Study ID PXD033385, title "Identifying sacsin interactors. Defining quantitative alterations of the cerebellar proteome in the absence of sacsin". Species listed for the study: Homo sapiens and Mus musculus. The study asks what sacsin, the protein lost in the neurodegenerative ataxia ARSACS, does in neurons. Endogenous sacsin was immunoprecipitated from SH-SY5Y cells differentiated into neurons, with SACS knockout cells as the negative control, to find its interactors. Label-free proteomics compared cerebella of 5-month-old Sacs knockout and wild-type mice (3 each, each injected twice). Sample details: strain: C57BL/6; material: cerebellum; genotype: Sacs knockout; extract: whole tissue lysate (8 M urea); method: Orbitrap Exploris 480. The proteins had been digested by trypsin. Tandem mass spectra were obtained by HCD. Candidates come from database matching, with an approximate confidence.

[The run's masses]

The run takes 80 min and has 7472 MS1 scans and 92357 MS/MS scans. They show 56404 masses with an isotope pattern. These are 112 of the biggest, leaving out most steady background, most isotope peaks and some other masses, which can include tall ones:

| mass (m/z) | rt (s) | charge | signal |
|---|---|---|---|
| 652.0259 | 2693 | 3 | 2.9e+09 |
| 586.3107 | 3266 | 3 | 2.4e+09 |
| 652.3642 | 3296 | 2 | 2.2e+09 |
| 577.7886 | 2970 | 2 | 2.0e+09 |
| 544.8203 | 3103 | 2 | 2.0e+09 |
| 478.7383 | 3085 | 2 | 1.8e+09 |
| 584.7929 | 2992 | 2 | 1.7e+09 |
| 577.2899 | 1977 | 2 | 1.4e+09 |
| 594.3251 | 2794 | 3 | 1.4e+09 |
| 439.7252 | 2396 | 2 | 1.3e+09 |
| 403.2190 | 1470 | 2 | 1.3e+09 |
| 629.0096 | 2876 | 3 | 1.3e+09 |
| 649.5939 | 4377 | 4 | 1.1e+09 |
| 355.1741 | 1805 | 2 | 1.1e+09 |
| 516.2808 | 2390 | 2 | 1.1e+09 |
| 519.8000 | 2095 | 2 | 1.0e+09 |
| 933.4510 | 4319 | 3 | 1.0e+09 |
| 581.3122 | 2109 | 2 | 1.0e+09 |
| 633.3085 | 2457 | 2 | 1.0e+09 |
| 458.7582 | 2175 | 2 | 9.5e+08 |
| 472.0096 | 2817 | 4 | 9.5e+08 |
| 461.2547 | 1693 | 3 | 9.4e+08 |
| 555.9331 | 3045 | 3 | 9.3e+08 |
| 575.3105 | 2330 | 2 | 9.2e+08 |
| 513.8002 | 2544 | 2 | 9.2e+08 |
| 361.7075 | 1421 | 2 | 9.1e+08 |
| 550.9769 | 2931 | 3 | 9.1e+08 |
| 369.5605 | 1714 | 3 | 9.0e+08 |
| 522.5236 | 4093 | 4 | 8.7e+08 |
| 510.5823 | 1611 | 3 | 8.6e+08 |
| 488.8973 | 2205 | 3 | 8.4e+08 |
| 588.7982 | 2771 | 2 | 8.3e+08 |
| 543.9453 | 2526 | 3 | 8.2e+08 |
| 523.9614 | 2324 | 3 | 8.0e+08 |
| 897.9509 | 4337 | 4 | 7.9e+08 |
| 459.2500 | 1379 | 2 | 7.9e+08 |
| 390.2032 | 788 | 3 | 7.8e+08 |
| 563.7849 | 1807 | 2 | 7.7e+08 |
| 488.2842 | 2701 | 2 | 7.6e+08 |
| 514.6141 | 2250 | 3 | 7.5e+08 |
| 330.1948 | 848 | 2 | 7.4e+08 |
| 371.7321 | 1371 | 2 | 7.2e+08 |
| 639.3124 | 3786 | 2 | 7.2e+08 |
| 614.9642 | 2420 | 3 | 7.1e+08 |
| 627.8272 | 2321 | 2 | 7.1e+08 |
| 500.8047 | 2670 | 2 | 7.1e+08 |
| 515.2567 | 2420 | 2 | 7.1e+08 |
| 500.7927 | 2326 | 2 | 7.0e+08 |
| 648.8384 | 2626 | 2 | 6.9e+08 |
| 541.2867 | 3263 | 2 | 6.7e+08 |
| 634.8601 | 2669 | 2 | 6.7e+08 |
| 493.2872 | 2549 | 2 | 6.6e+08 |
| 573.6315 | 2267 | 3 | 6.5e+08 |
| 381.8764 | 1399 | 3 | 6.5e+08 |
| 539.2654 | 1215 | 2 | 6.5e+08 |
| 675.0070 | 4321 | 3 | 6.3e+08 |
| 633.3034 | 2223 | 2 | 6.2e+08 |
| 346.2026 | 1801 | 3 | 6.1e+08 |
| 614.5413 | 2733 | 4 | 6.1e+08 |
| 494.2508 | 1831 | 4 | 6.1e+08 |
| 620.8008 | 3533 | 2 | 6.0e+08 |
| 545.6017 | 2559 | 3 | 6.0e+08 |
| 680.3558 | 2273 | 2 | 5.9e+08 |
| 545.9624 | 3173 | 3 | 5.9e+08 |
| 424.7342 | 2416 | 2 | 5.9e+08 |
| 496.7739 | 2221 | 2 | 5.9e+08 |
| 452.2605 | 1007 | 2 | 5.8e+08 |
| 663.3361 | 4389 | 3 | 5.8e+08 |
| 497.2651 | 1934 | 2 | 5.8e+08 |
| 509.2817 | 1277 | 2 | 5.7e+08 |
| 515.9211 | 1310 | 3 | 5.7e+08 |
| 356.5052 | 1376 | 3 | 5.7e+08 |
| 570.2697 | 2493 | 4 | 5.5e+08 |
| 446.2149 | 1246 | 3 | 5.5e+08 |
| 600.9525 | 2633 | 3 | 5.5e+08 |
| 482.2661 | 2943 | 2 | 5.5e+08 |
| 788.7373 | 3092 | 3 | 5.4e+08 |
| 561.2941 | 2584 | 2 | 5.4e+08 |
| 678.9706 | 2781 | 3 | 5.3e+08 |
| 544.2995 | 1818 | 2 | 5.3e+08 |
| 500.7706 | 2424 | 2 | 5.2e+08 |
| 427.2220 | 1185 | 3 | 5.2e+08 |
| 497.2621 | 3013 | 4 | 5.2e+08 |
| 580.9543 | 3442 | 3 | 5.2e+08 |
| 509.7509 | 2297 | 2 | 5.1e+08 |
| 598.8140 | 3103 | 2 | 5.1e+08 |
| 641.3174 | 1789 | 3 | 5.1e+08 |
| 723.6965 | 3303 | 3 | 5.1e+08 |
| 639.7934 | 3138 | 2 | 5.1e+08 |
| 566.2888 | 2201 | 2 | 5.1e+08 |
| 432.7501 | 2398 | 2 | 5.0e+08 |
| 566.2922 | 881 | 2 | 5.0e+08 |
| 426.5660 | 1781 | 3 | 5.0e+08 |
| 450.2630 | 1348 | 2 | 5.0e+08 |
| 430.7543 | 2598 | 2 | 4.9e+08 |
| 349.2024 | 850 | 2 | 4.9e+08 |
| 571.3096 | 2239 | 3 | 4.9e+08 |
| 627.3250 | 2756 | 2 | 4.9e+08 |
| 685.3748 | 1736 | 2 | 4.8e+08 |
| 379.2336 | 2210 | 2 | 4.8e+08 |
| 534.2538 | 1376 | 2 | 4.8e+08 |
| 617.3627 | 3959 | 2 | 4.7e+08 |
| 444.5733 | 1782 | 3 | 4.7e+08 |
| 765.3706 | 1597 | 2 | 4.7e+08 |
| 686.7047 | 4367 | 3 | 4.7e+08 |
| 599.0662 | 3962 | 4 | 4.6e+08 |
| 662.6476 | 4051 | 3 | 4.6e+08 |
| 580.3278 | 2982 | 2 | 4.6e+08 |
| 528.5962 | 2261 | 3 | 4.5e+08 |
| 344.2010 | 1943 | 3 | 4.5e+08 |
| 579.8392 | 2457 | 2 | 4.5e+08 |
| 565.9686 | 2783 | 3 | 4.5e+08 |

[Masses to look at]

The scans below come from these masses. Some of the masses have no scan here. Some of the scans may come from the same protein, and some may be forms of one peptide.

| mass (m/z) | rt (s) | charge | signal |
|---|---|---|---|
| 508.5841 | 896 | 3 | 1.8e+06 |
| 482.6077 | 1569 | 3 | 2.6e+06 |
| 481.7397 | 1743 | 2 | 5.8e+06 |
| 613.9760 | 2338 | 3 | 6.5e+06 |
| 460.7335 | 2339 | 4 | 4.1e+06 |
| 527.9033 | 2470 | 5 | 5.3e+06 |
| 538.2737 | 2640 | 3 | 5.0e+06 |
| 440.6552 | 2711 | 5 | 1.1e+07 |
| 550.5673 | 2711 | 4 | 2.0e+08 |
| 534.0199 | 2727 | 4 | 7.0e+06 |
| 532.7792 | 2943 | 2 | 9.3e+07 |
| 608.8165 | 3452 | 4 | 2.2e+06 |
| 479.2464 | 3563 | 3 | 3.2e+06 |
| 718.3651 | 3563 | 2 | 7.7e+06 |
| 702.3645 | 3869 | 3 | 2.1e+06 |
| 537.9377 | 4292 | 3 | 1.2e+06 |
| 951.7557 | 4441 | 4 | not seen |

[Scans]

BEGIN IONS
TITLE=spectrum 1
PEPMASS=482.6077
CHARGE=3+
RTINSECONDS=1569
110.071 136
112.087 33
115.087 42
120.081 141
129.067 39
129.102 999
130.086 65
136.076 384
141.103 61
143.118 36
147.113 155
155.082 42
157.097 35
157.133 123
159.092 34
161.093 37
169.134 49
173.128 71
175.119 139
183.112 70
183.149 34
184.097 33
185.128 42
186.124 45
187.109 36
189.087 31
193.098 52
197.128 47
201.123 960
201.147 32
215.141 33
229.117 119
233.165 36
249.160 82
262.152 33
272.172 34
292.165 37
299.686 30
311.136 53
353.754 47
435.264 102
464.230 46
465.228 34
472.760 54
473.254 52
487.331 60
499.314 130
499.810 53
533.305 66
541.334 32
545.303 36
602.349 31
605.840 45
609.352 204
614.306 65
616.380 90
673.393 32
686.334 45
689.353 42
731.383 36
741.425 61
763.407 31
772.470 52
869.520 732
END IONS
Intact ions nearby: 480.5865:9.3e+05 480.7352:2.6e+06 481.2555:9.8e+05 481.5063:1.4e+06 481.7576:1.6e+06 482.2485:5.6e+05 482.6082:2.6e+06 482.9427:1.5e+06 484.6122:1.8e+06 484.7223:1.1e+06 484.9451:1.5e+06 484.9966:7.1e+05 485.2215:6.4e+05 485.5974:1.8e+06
Ranked matches:
1. DLGYKPGVEAIRK, 0.99
Protein: NADH-ubiquinone oxidoreductase 75 kDa subunit, mitochondrial (Ndufs1, Q91VD9)
Peak annotations: 112.087 [immonium R-NH3], 129.102 [y1-H2O], 130.086 [y1-NH3], 136.076 [immonium Y], 147.113 [y1], 155.082 [int PG], 157.097 [int GV], 157.133 [int AI-CO], 185.128 [int AI], 201.123 [a2], 229.117 [b2], 292.165 [int YK], 299.686 [y5-H2O 2+], 435.264 [y8 2+], 487.331 [y4], 499.314 [y9 2+], 609.352 [y11 2+], 616.380 [y5], 731.383 [b7], 772.470 [y7], 869.520 [y8]

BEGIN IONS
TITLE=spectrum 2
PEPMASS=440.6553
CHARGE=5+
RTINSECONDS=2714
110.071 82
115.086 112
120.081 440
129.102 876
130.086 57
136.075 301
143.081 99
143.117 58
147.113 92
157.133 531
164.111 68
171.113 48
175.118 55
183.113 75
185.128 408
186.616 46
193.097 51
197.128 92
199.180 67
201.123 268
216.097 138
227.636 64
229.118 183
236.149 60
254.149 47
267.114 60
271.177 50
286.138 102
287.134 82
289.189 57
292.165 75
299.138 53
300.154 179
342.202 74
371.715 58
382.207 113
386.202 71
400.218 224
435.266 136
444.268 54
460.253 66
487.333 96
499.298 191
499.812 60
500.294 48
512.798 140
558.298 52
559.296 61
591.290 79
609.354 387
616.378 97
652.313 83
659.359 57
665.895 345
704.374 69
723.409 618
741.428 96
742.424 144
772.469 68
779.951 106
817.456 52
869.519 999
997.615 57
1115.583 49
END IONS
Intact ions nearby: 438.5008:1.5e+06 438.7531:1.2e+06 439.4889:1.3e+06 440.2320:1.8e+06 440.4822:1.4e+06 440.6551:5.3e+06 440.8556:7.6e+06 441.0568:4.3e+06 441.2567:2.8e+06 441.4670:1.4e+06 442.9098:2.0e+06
Against scan 1, this peptide measures about 753.44 Da heavier. Shared peaks include scan 1's y1, y4, y5, y7, y8, y8 2+ and y11 2+.
Ranked matches:
1. IASQVAALDLGYKPGVEAIRK, 0.99
Protein: NADH-ubiquinone oxidoreductase 75 kDa subunit, mitochondrial (Ndufs1, Q91VD9)
Peak annotations: 115.086 [int AA-CO], 129.102 [y1-H2O], 130.086 [y1-NH3], 136.075 [immonium Y], 143.081 [int AA], 143.117 [int VA-CO], 147.113 [y1], 157.133 [a2], 171.113 [int VA], 185.128 [b2], 201.123 [int LD-CO], 216.097 [int SQ], 229.118 [int LD], 254.149 [b3-H2O], 286.138 [int DLG], 287.134 [int ASQ], 292.165 [int YK], 300.154 [int ALD], 342.202 [int LDL], 382.207 [b4-H2O], 386.202 [int ASQV], 400.218 [b4], 435.266 [y8 2+], 444.268 [y12 3+], 487.333 [y4], 609.354 [y11 2+], 616.378 [y5], 665.895 [y12 2+], 723.409 [y13 2+], 772.469 [y7], 779.951 [y14 2+], 869.519 [y8], 997.615 [y9]

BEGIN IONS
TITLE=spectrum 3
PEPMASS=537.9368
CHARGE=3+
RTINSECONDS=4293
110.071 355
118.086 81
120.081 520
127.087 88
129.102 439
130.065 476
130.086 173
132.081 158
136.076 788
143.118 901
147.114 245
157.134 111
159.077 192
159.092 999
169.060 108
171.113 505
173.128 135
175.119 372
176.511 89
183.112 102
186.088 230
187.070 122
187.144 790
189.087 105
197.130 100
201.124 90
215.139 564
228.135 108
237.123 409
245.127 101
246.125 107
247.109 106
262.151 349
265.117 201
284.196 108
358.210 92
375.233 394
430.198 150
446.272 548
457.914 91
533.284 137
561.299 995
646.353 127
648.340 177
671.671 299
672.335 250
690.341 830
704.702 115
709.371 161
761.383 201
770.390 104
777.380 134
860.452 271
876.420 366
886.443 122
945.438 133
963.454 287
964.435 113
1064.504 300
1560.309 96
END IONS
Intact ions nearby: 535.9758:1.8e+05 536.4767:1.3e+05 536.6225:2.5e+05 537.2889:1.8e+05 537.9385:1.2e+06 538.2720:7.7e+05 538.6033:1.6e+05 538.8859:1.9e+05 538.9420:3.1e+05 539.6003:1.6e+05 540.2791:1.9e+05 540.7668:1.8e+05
Ranked matches:
1. GLLTYTSWEDALSR, 0.99
Protein: NADH-ubiquinone oxidoreductase 75 kDa subunit, mitochondrial (Ndufs1, Q91VD9)
Peak annotations: 136.076 [immonium Y], 143.118 [a2], 159.077 [int DA-CO], 159.092 [immonium W], 171.113 [b2], 173.128 [int LS-CO], 175.119 [y1], 183.112 [int LS-H2O], 187.070 [int DA], 187.144 [int LT-CO], 189.087 [int TS], 197.130 [int LT-H2O], 201.124 [int LS], 215.139 [int LT], 237.123 [int TY-CO], 245.127 [y2-NH3], 247.109 [int TY-H2O], 262.151 [y2], 265.117 [int TY], 284.196 [b3], 358.210 [y3-NH3], 375.233 [y3], 430.198 [y7-NH3 2+], 446.272 [y4], 561.299 [y5], 672.335 [y6-H2O], 690.341 [y6], 876.420 [y7], 945.438 [y8-H2O], 963.454 [y8], 1064.504 [y9]

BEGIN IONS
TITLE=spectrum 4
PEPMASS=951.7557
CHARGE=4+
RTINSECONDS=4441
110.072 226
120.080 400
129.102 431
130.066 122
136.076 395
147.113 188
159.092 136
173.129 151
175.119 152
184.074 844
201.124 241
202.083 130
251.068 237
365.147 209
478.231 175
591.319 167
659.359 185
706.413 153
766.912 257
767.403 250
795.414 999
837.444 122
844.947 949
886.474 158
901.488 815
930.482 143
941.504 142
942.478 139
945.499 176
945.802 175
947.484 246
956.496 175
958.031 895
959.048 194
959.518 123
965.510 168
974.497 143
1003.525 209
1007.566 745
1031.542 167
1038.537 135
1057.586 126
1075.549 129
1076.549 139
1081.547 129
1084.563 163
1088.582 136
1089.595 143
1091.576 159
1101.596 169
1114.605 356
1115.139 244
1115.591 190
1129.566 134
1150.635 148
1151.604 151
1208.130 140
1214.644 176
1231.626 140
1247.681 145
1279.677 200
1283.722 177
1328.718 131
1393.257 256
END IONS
Ranked matches:
1. SNYLLNTTIAGVEEADVVLLVGTNPRFEAPLFNAR, 0.99
Protein: NADH-ubiquinone oxidoreductase 75 kDa subunit, mitochondrial (Ndufs1, Q91VD9)
Peak annotations: 120.080 [immonium F], 136.076 [immonium Y], 175.119 [y1], 184.074 [b2-H2O], 202.083 [b2], 365.147 [b3], 478.231 [b4], 591.319 [b5], 659.359 [y11 2+], 766.912 [y13 2+], 795.414 [y14 2+], 844.947 [y15 2+], 901.488 [y16 2+], 958.031 [y17 2+], 1003.525 [b9-NH3], 1007.566 [y18 2+], 1091.576 [b10], 1114.605 [y20 2+], 1214.644 [y22 2+], 1247.681 [b12], 1328.718 [y24 2+]

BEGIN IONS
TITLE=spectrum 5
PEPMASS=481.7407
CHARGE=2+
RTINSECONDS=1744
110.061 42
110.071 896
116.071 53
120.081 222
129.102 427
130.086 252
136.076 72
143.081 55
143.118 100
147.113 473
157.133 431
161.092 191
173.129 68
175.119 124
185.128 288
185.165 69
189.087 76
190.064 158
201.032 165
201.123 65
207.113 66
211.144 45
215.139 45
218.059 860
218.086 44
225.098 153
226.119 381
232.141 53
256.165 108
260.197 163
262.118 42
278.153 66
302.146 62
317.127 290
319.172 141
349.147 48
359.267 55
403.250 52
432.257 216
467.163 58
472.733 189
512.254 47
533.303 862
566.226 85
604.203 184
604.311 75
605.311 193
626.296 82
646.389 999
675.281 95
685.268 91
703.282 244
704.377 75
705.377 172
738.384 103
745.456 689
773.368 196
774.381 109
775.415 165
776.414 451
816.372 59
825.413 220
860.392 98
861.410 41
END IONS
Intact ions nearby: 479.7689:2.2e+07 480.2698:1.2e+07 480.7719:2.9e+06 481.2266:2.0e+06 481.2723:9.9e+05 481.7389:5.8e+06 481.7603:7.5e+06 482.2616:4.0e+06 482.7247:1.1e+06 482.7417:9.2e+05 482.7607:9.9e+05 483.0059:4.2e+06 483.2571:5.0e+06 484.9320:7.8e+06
Ranked matches:
1. HSFCEVLK, 0.98
Protein: NADH-ubiquinone oxidoreductase 75 kDa subunit, mitochondrial (Ndufs1, Q91VD9)
Peak annotations: 110.071 [immonium H], 120.081 [immonium F], 129.102 [y1-H2O], 130.086 [y1-NH3], 147.113 [y1], 225.098 [b2], 260.197 [y2], 359.267 [y3], 467.163 [int SFCE], 472.733 [precursor-H2O 2+], 685.268 [b6-H2O], 703.282 [b6], 738.384 [y6], 816.372 [b7], 825.413 [y7]

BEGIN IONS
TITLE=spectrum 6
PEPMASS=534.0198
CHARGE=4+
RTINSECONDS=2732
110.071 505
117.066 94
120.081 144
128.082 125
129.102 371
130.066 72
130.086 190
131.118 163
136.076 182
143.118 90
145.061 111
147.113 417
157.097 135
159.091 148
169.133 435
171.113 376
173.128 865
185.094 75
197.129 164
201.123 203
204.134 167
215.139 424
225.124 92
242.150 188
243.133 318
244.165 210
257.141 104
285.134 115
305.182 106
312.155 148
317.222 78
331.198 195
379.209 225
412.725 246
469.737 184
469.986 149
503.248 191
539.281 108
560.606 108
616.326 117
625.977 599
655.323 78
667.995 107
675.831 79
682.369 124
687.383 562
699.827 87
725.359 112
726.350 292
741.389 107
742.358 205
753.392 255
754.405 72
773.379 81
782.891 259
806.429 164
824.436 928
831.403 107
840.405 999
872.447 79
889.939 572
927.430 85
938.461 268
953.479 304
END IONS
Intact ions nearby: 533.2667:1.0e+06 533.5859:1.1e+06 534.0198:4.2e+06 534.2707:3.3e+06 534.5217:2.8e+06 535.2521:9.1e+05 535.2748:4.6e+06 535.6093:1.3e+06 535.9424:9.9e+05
Ranked matches:
1. IGSPVDLTYRYDHLGDSPK, 0.99
Protein: NADH-ubiquinone oxidoreductase 75 kDa subunit, mitochondrial (Ndufs1, Q91VD9)
Peak annotations: 110.071 [immonium H], 117.066 [int GS-CO], 129.102 [y1-H2O], 130.086 [y1-NH3], 136.076 [immonium Y], 143.118 [a2], 145.061 [int GS], 147.113 [y1], 157.097 [y3-H2O 2+], 169.133 [int PV-CO], 171.113 [b2], 185.094 [int SP], 197.129 [int PV], 215.139 [int LT], 244.165 [y2], 312.155 [int PVD], 331.198 [y3], 469.737 [y16 4+], 469.986 [y16 4+ isotope], 503.248 [y5], 560.606 [y14 3+], 616.326 [y6], 625.977 [y16 3+], 675.831 [y11 2+], 682.369 [b7], 726.350 [y12 2+], 753.392 [y7], 782.891 [y13 2+], 831.403 [y14-H2O 2+], 840.405 [y14 2+], 889.939 [y15 2+], 938.461 [y16 2+]

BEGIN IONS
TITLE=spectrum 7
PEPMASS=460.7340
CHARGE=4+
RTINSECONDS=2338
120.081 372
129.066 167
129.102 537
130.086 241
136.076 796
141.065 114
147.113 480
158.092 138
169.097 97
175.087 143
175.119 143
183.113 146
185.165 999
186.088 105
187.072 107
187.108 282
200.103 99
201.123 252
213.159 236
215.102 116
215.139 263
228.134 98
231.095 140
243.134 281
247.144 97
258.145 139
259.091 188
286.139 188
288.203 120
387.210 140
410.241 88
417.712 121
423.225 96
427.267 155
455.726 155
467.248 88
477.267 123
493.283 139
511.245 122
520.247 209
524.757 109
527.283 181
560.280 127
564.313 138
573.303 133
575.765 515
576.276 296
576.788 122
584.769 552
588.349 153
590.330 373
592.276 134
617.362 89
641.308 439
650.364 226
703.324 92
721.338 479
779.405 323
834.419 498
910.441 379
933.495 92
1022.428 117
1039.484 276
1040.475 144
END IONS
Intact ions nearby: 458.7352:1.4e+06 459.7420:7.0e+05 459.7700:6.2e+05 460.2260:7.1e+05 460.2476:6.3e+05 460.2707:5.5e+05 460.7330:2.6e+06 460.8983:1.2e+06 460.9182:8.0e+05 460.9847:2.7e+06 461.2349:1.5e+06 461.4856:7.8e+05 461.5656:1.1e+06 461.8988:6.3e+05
Ranked matches:
1. KVAQYMADVLEDSKDK, 0.99
Protein: V-type proton ATPase subunit C 1 (Atp6v1c1, Q9Z1G3)
Peak annotations: 129.102 [y1-H2O], 130.086 [y1-NH3], 136.076 [immonium Y], 147.113 [y1], 187.108 [y3-NH3 2+], 286.139 [int ADV], 410.241 [b4-NH3], 417.712 [y7 2+], 427.267 [b4], 467.248 [y8 2+], 477.267 [y4], 524.757 [y9 2+], 560.280 [y10 2+], 573.303 [b5-NH3], 590.330 [b5], 703.324 [y6-H2O], 721.338 [y6], 834.419 [y7], 933.495 [y8]

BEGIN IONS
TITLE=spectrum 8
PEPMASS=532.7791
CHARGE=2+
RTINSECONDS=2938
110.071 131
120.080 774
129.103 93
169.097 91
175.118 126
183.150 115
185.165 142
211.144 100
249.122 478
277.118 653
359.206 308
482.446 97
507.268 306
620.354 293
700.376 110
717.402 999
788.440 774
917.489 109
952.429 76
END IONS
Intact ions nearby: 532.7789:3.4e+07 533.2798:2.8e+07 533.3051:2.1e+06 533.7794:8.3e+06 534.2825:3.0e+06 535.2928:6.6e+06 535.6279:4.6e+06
Ranked matches:
1. FEAPLFNAR, 0.99
Protein: NADH-ubiquinone oxidoreductase 75 kDa subunit, mitochondrial (Ndufs1, Q91VD9)
Peak annotations: 120.080 [immonium F], 169.097 [int AP], 175.118 [y1], 183.150 [int PL-CO], 211.144 [int PL], 249.122 [a2], 277.118 [b2], 359.206 [y6 2+], 507.268 [y4], 620.354 [y5], 700.376 [y6-NH3], 717.402 [y6], 788.440 [y7], 917.489 [y8]

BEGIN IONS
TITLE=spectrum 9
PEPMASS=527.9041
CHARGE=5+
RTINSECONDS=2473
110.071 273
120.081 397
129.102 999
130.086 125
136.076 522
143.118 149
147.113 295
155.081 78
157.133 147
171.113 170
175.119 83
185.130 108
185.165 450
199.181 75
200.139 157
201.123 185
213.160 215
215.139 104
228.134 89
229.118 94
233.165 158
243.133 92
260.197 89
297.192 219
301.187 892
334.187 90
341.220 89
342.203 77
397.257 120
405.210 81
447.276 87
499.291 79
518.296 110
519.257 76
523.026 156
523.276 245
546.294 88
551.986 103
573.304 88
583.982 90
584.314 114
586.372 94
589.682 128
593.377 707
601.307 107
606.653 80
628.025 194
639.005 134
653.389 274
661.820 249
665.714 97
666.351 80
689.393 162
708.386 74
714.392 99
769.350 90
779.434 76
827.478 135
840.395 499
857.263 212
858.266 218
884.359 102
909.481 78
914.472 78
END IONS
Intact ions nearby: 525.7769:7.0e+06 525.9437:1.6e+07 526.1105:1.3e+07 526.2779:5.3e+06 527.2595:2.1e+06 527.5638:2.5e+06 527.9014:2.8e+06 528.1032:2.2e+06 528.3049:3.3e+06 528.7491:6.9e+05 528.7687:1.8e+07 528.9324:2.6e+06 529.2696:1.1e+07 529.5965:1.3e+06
Compared with scan 2, this peptide measures about 436.24 Da heavier. Shared peaks include scan 2's b2 and y1. Moved by the same mass, divided by the ion's charge: scan 2's y8 2+ to 653.389 (y12 2+ here), y11 2+ to 827.478 (y15 2+ here), y12 3+ to 589.682 (y16 3+ here).
Ranked matches:
1. IASQVAALDLGYKPGVEAIRKNPPK, 0.99
Protein: NADH-ubiquinone oxidoreductase 75 kDa subunit, mitochondrial (Ndufs1, Q91VD9)
Peak annotations: 129.102 [y1-H2O], 130.086 [y1-NH3], 136.076 [immonium Y], 147.113 [y1], 157.133 [a2], 171.113 [y3 2+], 185.130 [b2], 228.134 [y4 2+], 341.220 [y3], 342.203 [int LDL], 499.291 [b5], 518.296 [y9-NH3 2+], 551.986 [y15 3+], 589.682 [y16 3+], 628.025 [y17 3+], 653.389 [y12 2+], 665.714 [y18 3+], 689.393 [y19 3+], 714.392 [b14 2+], 827.478 [y15 2+]

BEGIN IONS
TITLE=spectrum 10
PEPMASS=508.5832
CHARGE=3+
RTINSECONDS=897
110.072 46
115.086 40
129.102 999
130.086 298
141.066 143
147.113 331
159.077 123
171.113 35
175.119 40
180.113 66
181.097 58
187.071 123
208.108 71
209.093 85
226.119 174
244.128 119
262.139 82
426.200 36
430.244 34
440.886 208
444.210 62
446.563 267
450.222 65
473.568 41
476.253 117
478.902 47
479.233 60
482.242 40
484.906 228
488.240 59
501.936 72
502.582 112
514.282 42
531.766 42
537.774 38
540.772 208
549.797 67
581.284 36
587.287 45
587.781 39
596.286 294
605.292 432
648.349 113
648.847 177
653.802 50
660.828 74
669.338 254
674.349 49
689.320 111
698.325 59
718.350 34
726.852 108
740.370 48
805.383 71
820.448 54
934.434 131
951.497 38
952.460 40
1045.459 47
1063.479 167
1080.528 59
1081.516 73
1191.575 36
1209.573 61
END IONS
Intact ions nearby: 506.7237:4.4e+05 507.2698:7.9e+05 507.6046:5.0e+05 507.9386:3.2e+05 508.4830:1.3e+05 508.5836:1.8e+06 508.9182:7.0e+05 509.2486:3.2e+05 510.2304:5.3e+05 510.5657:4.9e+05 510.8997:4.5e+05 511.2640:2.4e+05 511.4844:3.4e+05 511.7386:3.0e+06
Ranked matches:
1. ADKEEMTRLSTDK, 0.99
Protein: V-type proton ATPase subunit C 1 (Atp6v1c1, Q9Z1G3)
Peak annotations: 129.102 [y1-H2O], 130.086 [y1-NH3], 147.113 [y1], 159.077 [a2], 187.071 [b2], 244.128 [y2-H2O], 262.139 [y2], 426.200 [b4-H2O], 444.210 [b4], 446.563 [y11 3+], 450.222 [y4], 476.253 [y8 2+], 484.906 [y12 3+], 502.582 [precursor-H2O 3+], 531.766 [y9-H2O 2+], 537.774 [b9 2+], 540.772 [y9 2+], 581.284 [b10 2+], 596.286 [y10-H2O 2+], 605.292 [y10 2+], 660.828 [y11-NH3 2+], 669.338 [y11 2+], 689.320 [b12 2+], 718.350 [y12-NH3 2+], 726.852 [y12 2+], 820.448 [y7], 951.497 [y8], 1080.528 [y9], 1191.575 [y10-H2O], 1209.573 [y10]

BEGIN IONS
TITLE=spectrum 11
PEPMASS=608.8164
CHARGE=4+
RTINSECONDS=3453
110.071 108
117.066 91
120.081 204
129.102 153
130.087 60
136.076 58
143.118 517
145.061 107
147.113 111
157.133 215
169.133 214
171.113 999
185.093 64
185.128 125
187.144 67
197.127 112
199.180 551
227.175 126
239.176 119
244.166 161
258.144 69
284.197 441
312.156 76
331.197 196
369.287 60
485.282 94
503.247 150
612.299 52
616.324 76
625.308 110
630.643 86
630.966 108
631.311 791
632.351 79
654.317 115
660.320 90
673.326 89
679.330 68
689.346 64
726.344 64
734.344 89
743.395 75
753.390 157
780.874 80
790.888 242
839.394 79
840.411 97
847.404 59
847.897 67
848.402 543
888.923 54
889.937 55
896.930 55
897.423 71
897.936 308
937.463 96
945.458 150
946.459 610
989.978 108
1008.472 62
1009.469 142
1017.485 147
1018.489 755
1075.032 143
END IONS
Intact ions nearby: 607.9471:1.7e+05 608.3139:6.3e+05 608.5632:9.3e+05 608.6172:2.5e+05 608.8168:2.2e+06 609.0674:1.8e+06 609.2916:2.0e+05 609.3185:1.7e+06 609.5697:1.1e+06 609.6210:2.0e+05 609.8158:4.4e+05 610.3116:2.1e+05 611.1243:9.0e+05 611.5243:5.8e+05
Ranked matches: no confident match

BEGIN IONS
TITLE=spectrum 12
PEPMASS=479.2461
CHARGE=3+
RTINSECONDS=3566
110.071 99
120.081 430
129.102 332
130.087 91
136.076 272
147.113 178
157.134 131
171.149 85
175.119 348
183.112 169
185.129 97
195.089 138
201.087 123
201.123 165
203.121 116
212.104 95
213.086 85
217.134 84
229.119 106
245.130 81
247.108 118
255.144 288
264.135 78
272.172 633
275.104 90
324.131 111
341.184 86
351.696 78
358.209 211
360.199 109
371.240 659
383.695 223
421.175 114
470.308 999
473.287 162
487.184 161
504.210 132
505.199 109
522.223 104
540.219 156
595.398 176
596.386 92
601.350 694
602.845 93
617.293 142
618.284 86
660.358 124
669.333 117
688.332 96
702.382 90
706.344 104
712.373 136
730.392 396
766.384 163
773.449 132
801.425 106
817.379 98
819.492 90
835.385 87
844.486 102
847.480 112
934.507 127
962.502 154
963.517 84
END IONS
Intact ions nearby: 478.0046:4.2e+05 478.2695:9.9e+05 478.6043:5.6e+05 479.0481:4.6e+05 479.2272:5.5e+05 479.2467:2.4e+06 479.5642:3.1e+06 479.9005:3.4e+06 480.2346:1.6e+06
Ranked matches:
1. QYETLAEMVVPR, 0.99
Protein: V-type proton ATPase subunit C 1 (Atp6v1c1, Q9Z1G3)
Peak annotations: 136.076 [immonium Y], 157.134 [int LA-CO], 175.119 [y1], 185.129 [int LA], 201.087 [int AE], 255.144 [y2-NH3], 264.135 [a2], 272.172 [y2], 275.104 [b2-NH3], 371.240 [y3], 421.175 [b3], 470.308 [y4], 504.210 [b4-H2O], 505.199 [b4-NH3], 522.223 [b4], 601.350 [y5], 617.293 [b5-H2O], 618.284 [b5-NH3], 688.332 [b6-H2O], 706.344 [b6], 730.392 [y6], 801.425 [y7], 817.379 [b7-H2O], 835.385 [b7]

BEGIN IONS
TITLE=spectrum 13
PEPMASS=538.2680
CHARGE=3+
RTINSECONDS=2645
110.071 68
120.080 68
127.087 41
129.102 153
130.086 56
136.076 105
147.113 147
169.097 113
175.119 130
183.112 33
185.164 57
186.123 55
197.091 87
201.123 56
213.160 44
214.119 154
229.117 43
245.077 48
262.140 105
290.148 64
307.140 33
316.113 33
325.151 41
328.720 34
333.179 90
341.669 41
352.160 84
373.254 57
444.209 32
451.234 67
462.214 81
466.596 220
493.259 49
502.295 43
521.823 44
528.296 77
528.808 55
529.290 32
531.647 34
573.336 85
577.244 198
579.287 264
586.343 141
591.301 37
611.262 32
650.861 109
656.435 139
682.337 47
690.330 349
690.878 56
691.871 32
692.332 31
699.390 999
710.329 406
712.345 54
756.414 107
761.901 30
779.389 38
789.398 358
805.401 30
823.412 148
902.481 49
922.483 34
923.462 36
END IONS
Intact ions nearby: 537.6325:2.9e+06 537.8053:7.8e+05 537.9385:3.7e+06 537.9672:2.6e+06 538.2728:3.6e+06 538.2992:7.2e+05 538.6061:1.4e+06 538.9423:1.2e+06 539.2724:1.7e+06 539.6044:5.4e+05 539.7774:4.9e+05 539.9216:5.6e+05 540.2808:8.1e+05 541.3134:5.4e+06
Ranked matches:
1. KVAQYM(ox)ADVLEDSK, 0.90
Protein: V-type proton ATPase subunit C 1 (Atp6v1c1, Q9Z1G3)
Peak annotations: 129.102 [y1-H2O], 130.086 [y1-NH3], 136.076 [immonium Y], 147.113 [y1], 462.214 [b8 2+], 591.301 [y5], 690.330 [b12 2+], 805.401 [y7]
Probably co-isolated: VDHVQMIVLDEADK (3+), giving 262.140 [y2], 333.179 [y3], 352.160 [b3], 577.244 [y5], 579.287 [b5], 710.329 [b6], 789.398 [y7], 823.412 [b7], 902.481 [y8], 922.483 [b8]

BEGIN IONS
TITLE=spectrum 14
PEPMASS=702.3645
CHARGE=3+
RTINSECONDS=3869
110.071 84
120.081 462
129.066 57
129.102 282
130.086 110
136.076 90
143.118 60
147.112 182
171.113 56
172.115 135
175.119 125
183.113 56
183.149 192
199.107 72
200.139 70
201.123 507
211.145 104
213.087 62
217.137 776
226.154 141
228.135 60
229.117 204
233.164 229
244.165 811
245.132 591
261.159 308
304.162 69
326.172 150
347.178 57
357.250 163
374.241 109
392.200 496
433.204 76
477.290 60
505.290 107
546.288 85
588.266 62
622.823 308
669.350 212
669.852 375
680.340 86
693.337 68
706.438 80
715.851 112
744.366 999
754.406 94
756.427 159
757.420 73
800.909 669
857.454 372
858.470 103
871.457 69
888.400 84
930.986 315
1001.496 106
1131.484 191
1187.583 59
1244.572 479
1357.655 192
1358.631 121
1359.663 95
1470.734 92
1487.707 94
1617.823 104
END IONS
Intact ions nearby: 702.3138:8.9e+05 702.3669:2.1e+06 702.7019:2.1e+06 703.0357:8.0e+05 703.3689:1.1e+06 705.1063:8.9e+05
Ranked matches:
1. MLFLLGADGGC(cam)ITRQDLPK, 0.99
Protein: NADH-ubiquinone oxidoreductase 75 kDa subunit, mitochondrial (Ndufs1, Q91VD9)
Peak annotations: 120.081 [immonium F], 129.066 [int GA], 129.102 [y1-H2O], 130.086 [y1-NH3], 143.118 [int LG-CO], 147.112 [y1], 171.113 [int LG], 183.149 [int LP-CO], 201.123 [int DL-CO], 211.145 [int LP], 217.137 [a2], 226.154 [y2-H2O], 229.117 [int DL], 233.164 [int LF-CO], 244.165 [y2], 245.132 [b2], 261.159 [int LF], 326.172 [int DLP], 357.250 [y3], 374.241 [int LFL], 392.200 [b3], 477.290 [a4], 505.290 [b4], 622.823 [y11 2+], 680.340 [y12 2+], 715.851 [y13 2+], 744.366 [y14 2+], 756.427 [y6], 800.909 [y15 2+], 857.454 [y16 2+], 930.986 [y17 2+], 1359.663 [y12]

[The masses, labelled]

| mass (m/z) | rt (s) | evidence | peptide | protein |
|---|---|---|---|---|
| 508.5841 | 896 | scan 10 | ADKEEMTRLSTDK | Atp6v1c1 |
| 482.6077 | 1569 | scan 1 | DLGYKPGVEAIRK | Ndufs1 |
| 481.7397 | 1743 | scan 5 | HSFCEVLK | Ndufs1 |
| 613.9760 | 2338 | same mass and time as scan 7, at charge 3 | KVAQYMADVLEDSKDK | Atp6v1c1 |
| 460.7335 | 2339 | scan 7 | KVAQYMADVLEDSKDK | Atp6v1c1 |
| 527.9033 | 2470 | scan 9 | IASQVAALDLGYKPGVEAIRKNPPK | Ndufs1 |
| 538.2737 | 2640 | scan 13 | KVAQYM(ox)ADVLEDSK | Atp6v1c1 |
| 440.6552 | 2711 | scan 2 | IASQVAALDLGYKPGVEAIRK | Ndufs1 |
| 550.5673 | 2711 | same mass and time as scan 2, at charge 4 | IASQVAALDLGYKPGVEAIRK | Ndufs1 |
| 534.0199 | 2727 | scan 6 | IGSPVDLTYRYDHLGDSPK | Ndufs1 |
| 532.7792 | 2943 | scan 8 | FEAPLFNAR | Ndufs1 |
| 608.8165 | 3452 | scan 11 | not assigned | - |
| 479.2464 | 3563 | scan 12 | QYETLAEMVVPR | Atp6v1c1 |
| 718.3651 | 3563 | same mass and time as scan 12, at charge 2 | QYETLAEMVVPR | Atp6v1c1 |
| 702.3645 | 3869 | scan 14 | MLFLLGADGGC(cam)ITRQDLPK | Ndufs1 |
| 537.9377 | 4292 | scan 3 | GLLTYTSWEDALSR | Ndufs1 |
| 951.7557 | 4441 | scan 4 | SNYLLNTTIAGVEEADVVLLVGTNPRFEAPLFNAR | Ndufs1 |

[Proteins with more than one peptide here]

- Scans 1, 2, 3, 4, 5, 6, 8, 9 and 14: 9 peptides of NADH-ubiquinone oxidoreductase 75 kDa subunit, mitochondrial (Ndufs1, Q91VD9). These scans cover residues 312-325, 383-417, 432-450, 460-467 and 519-562 of its 727 residues.
- Scans 7, 10, 12 and 13: 4 peptides of V-type proton ATPase subunit C 1 (Atp6v1c1, Q9Z1G3). These scans cover residues 71-86, 200-211 and 260-272 of its 382 residues.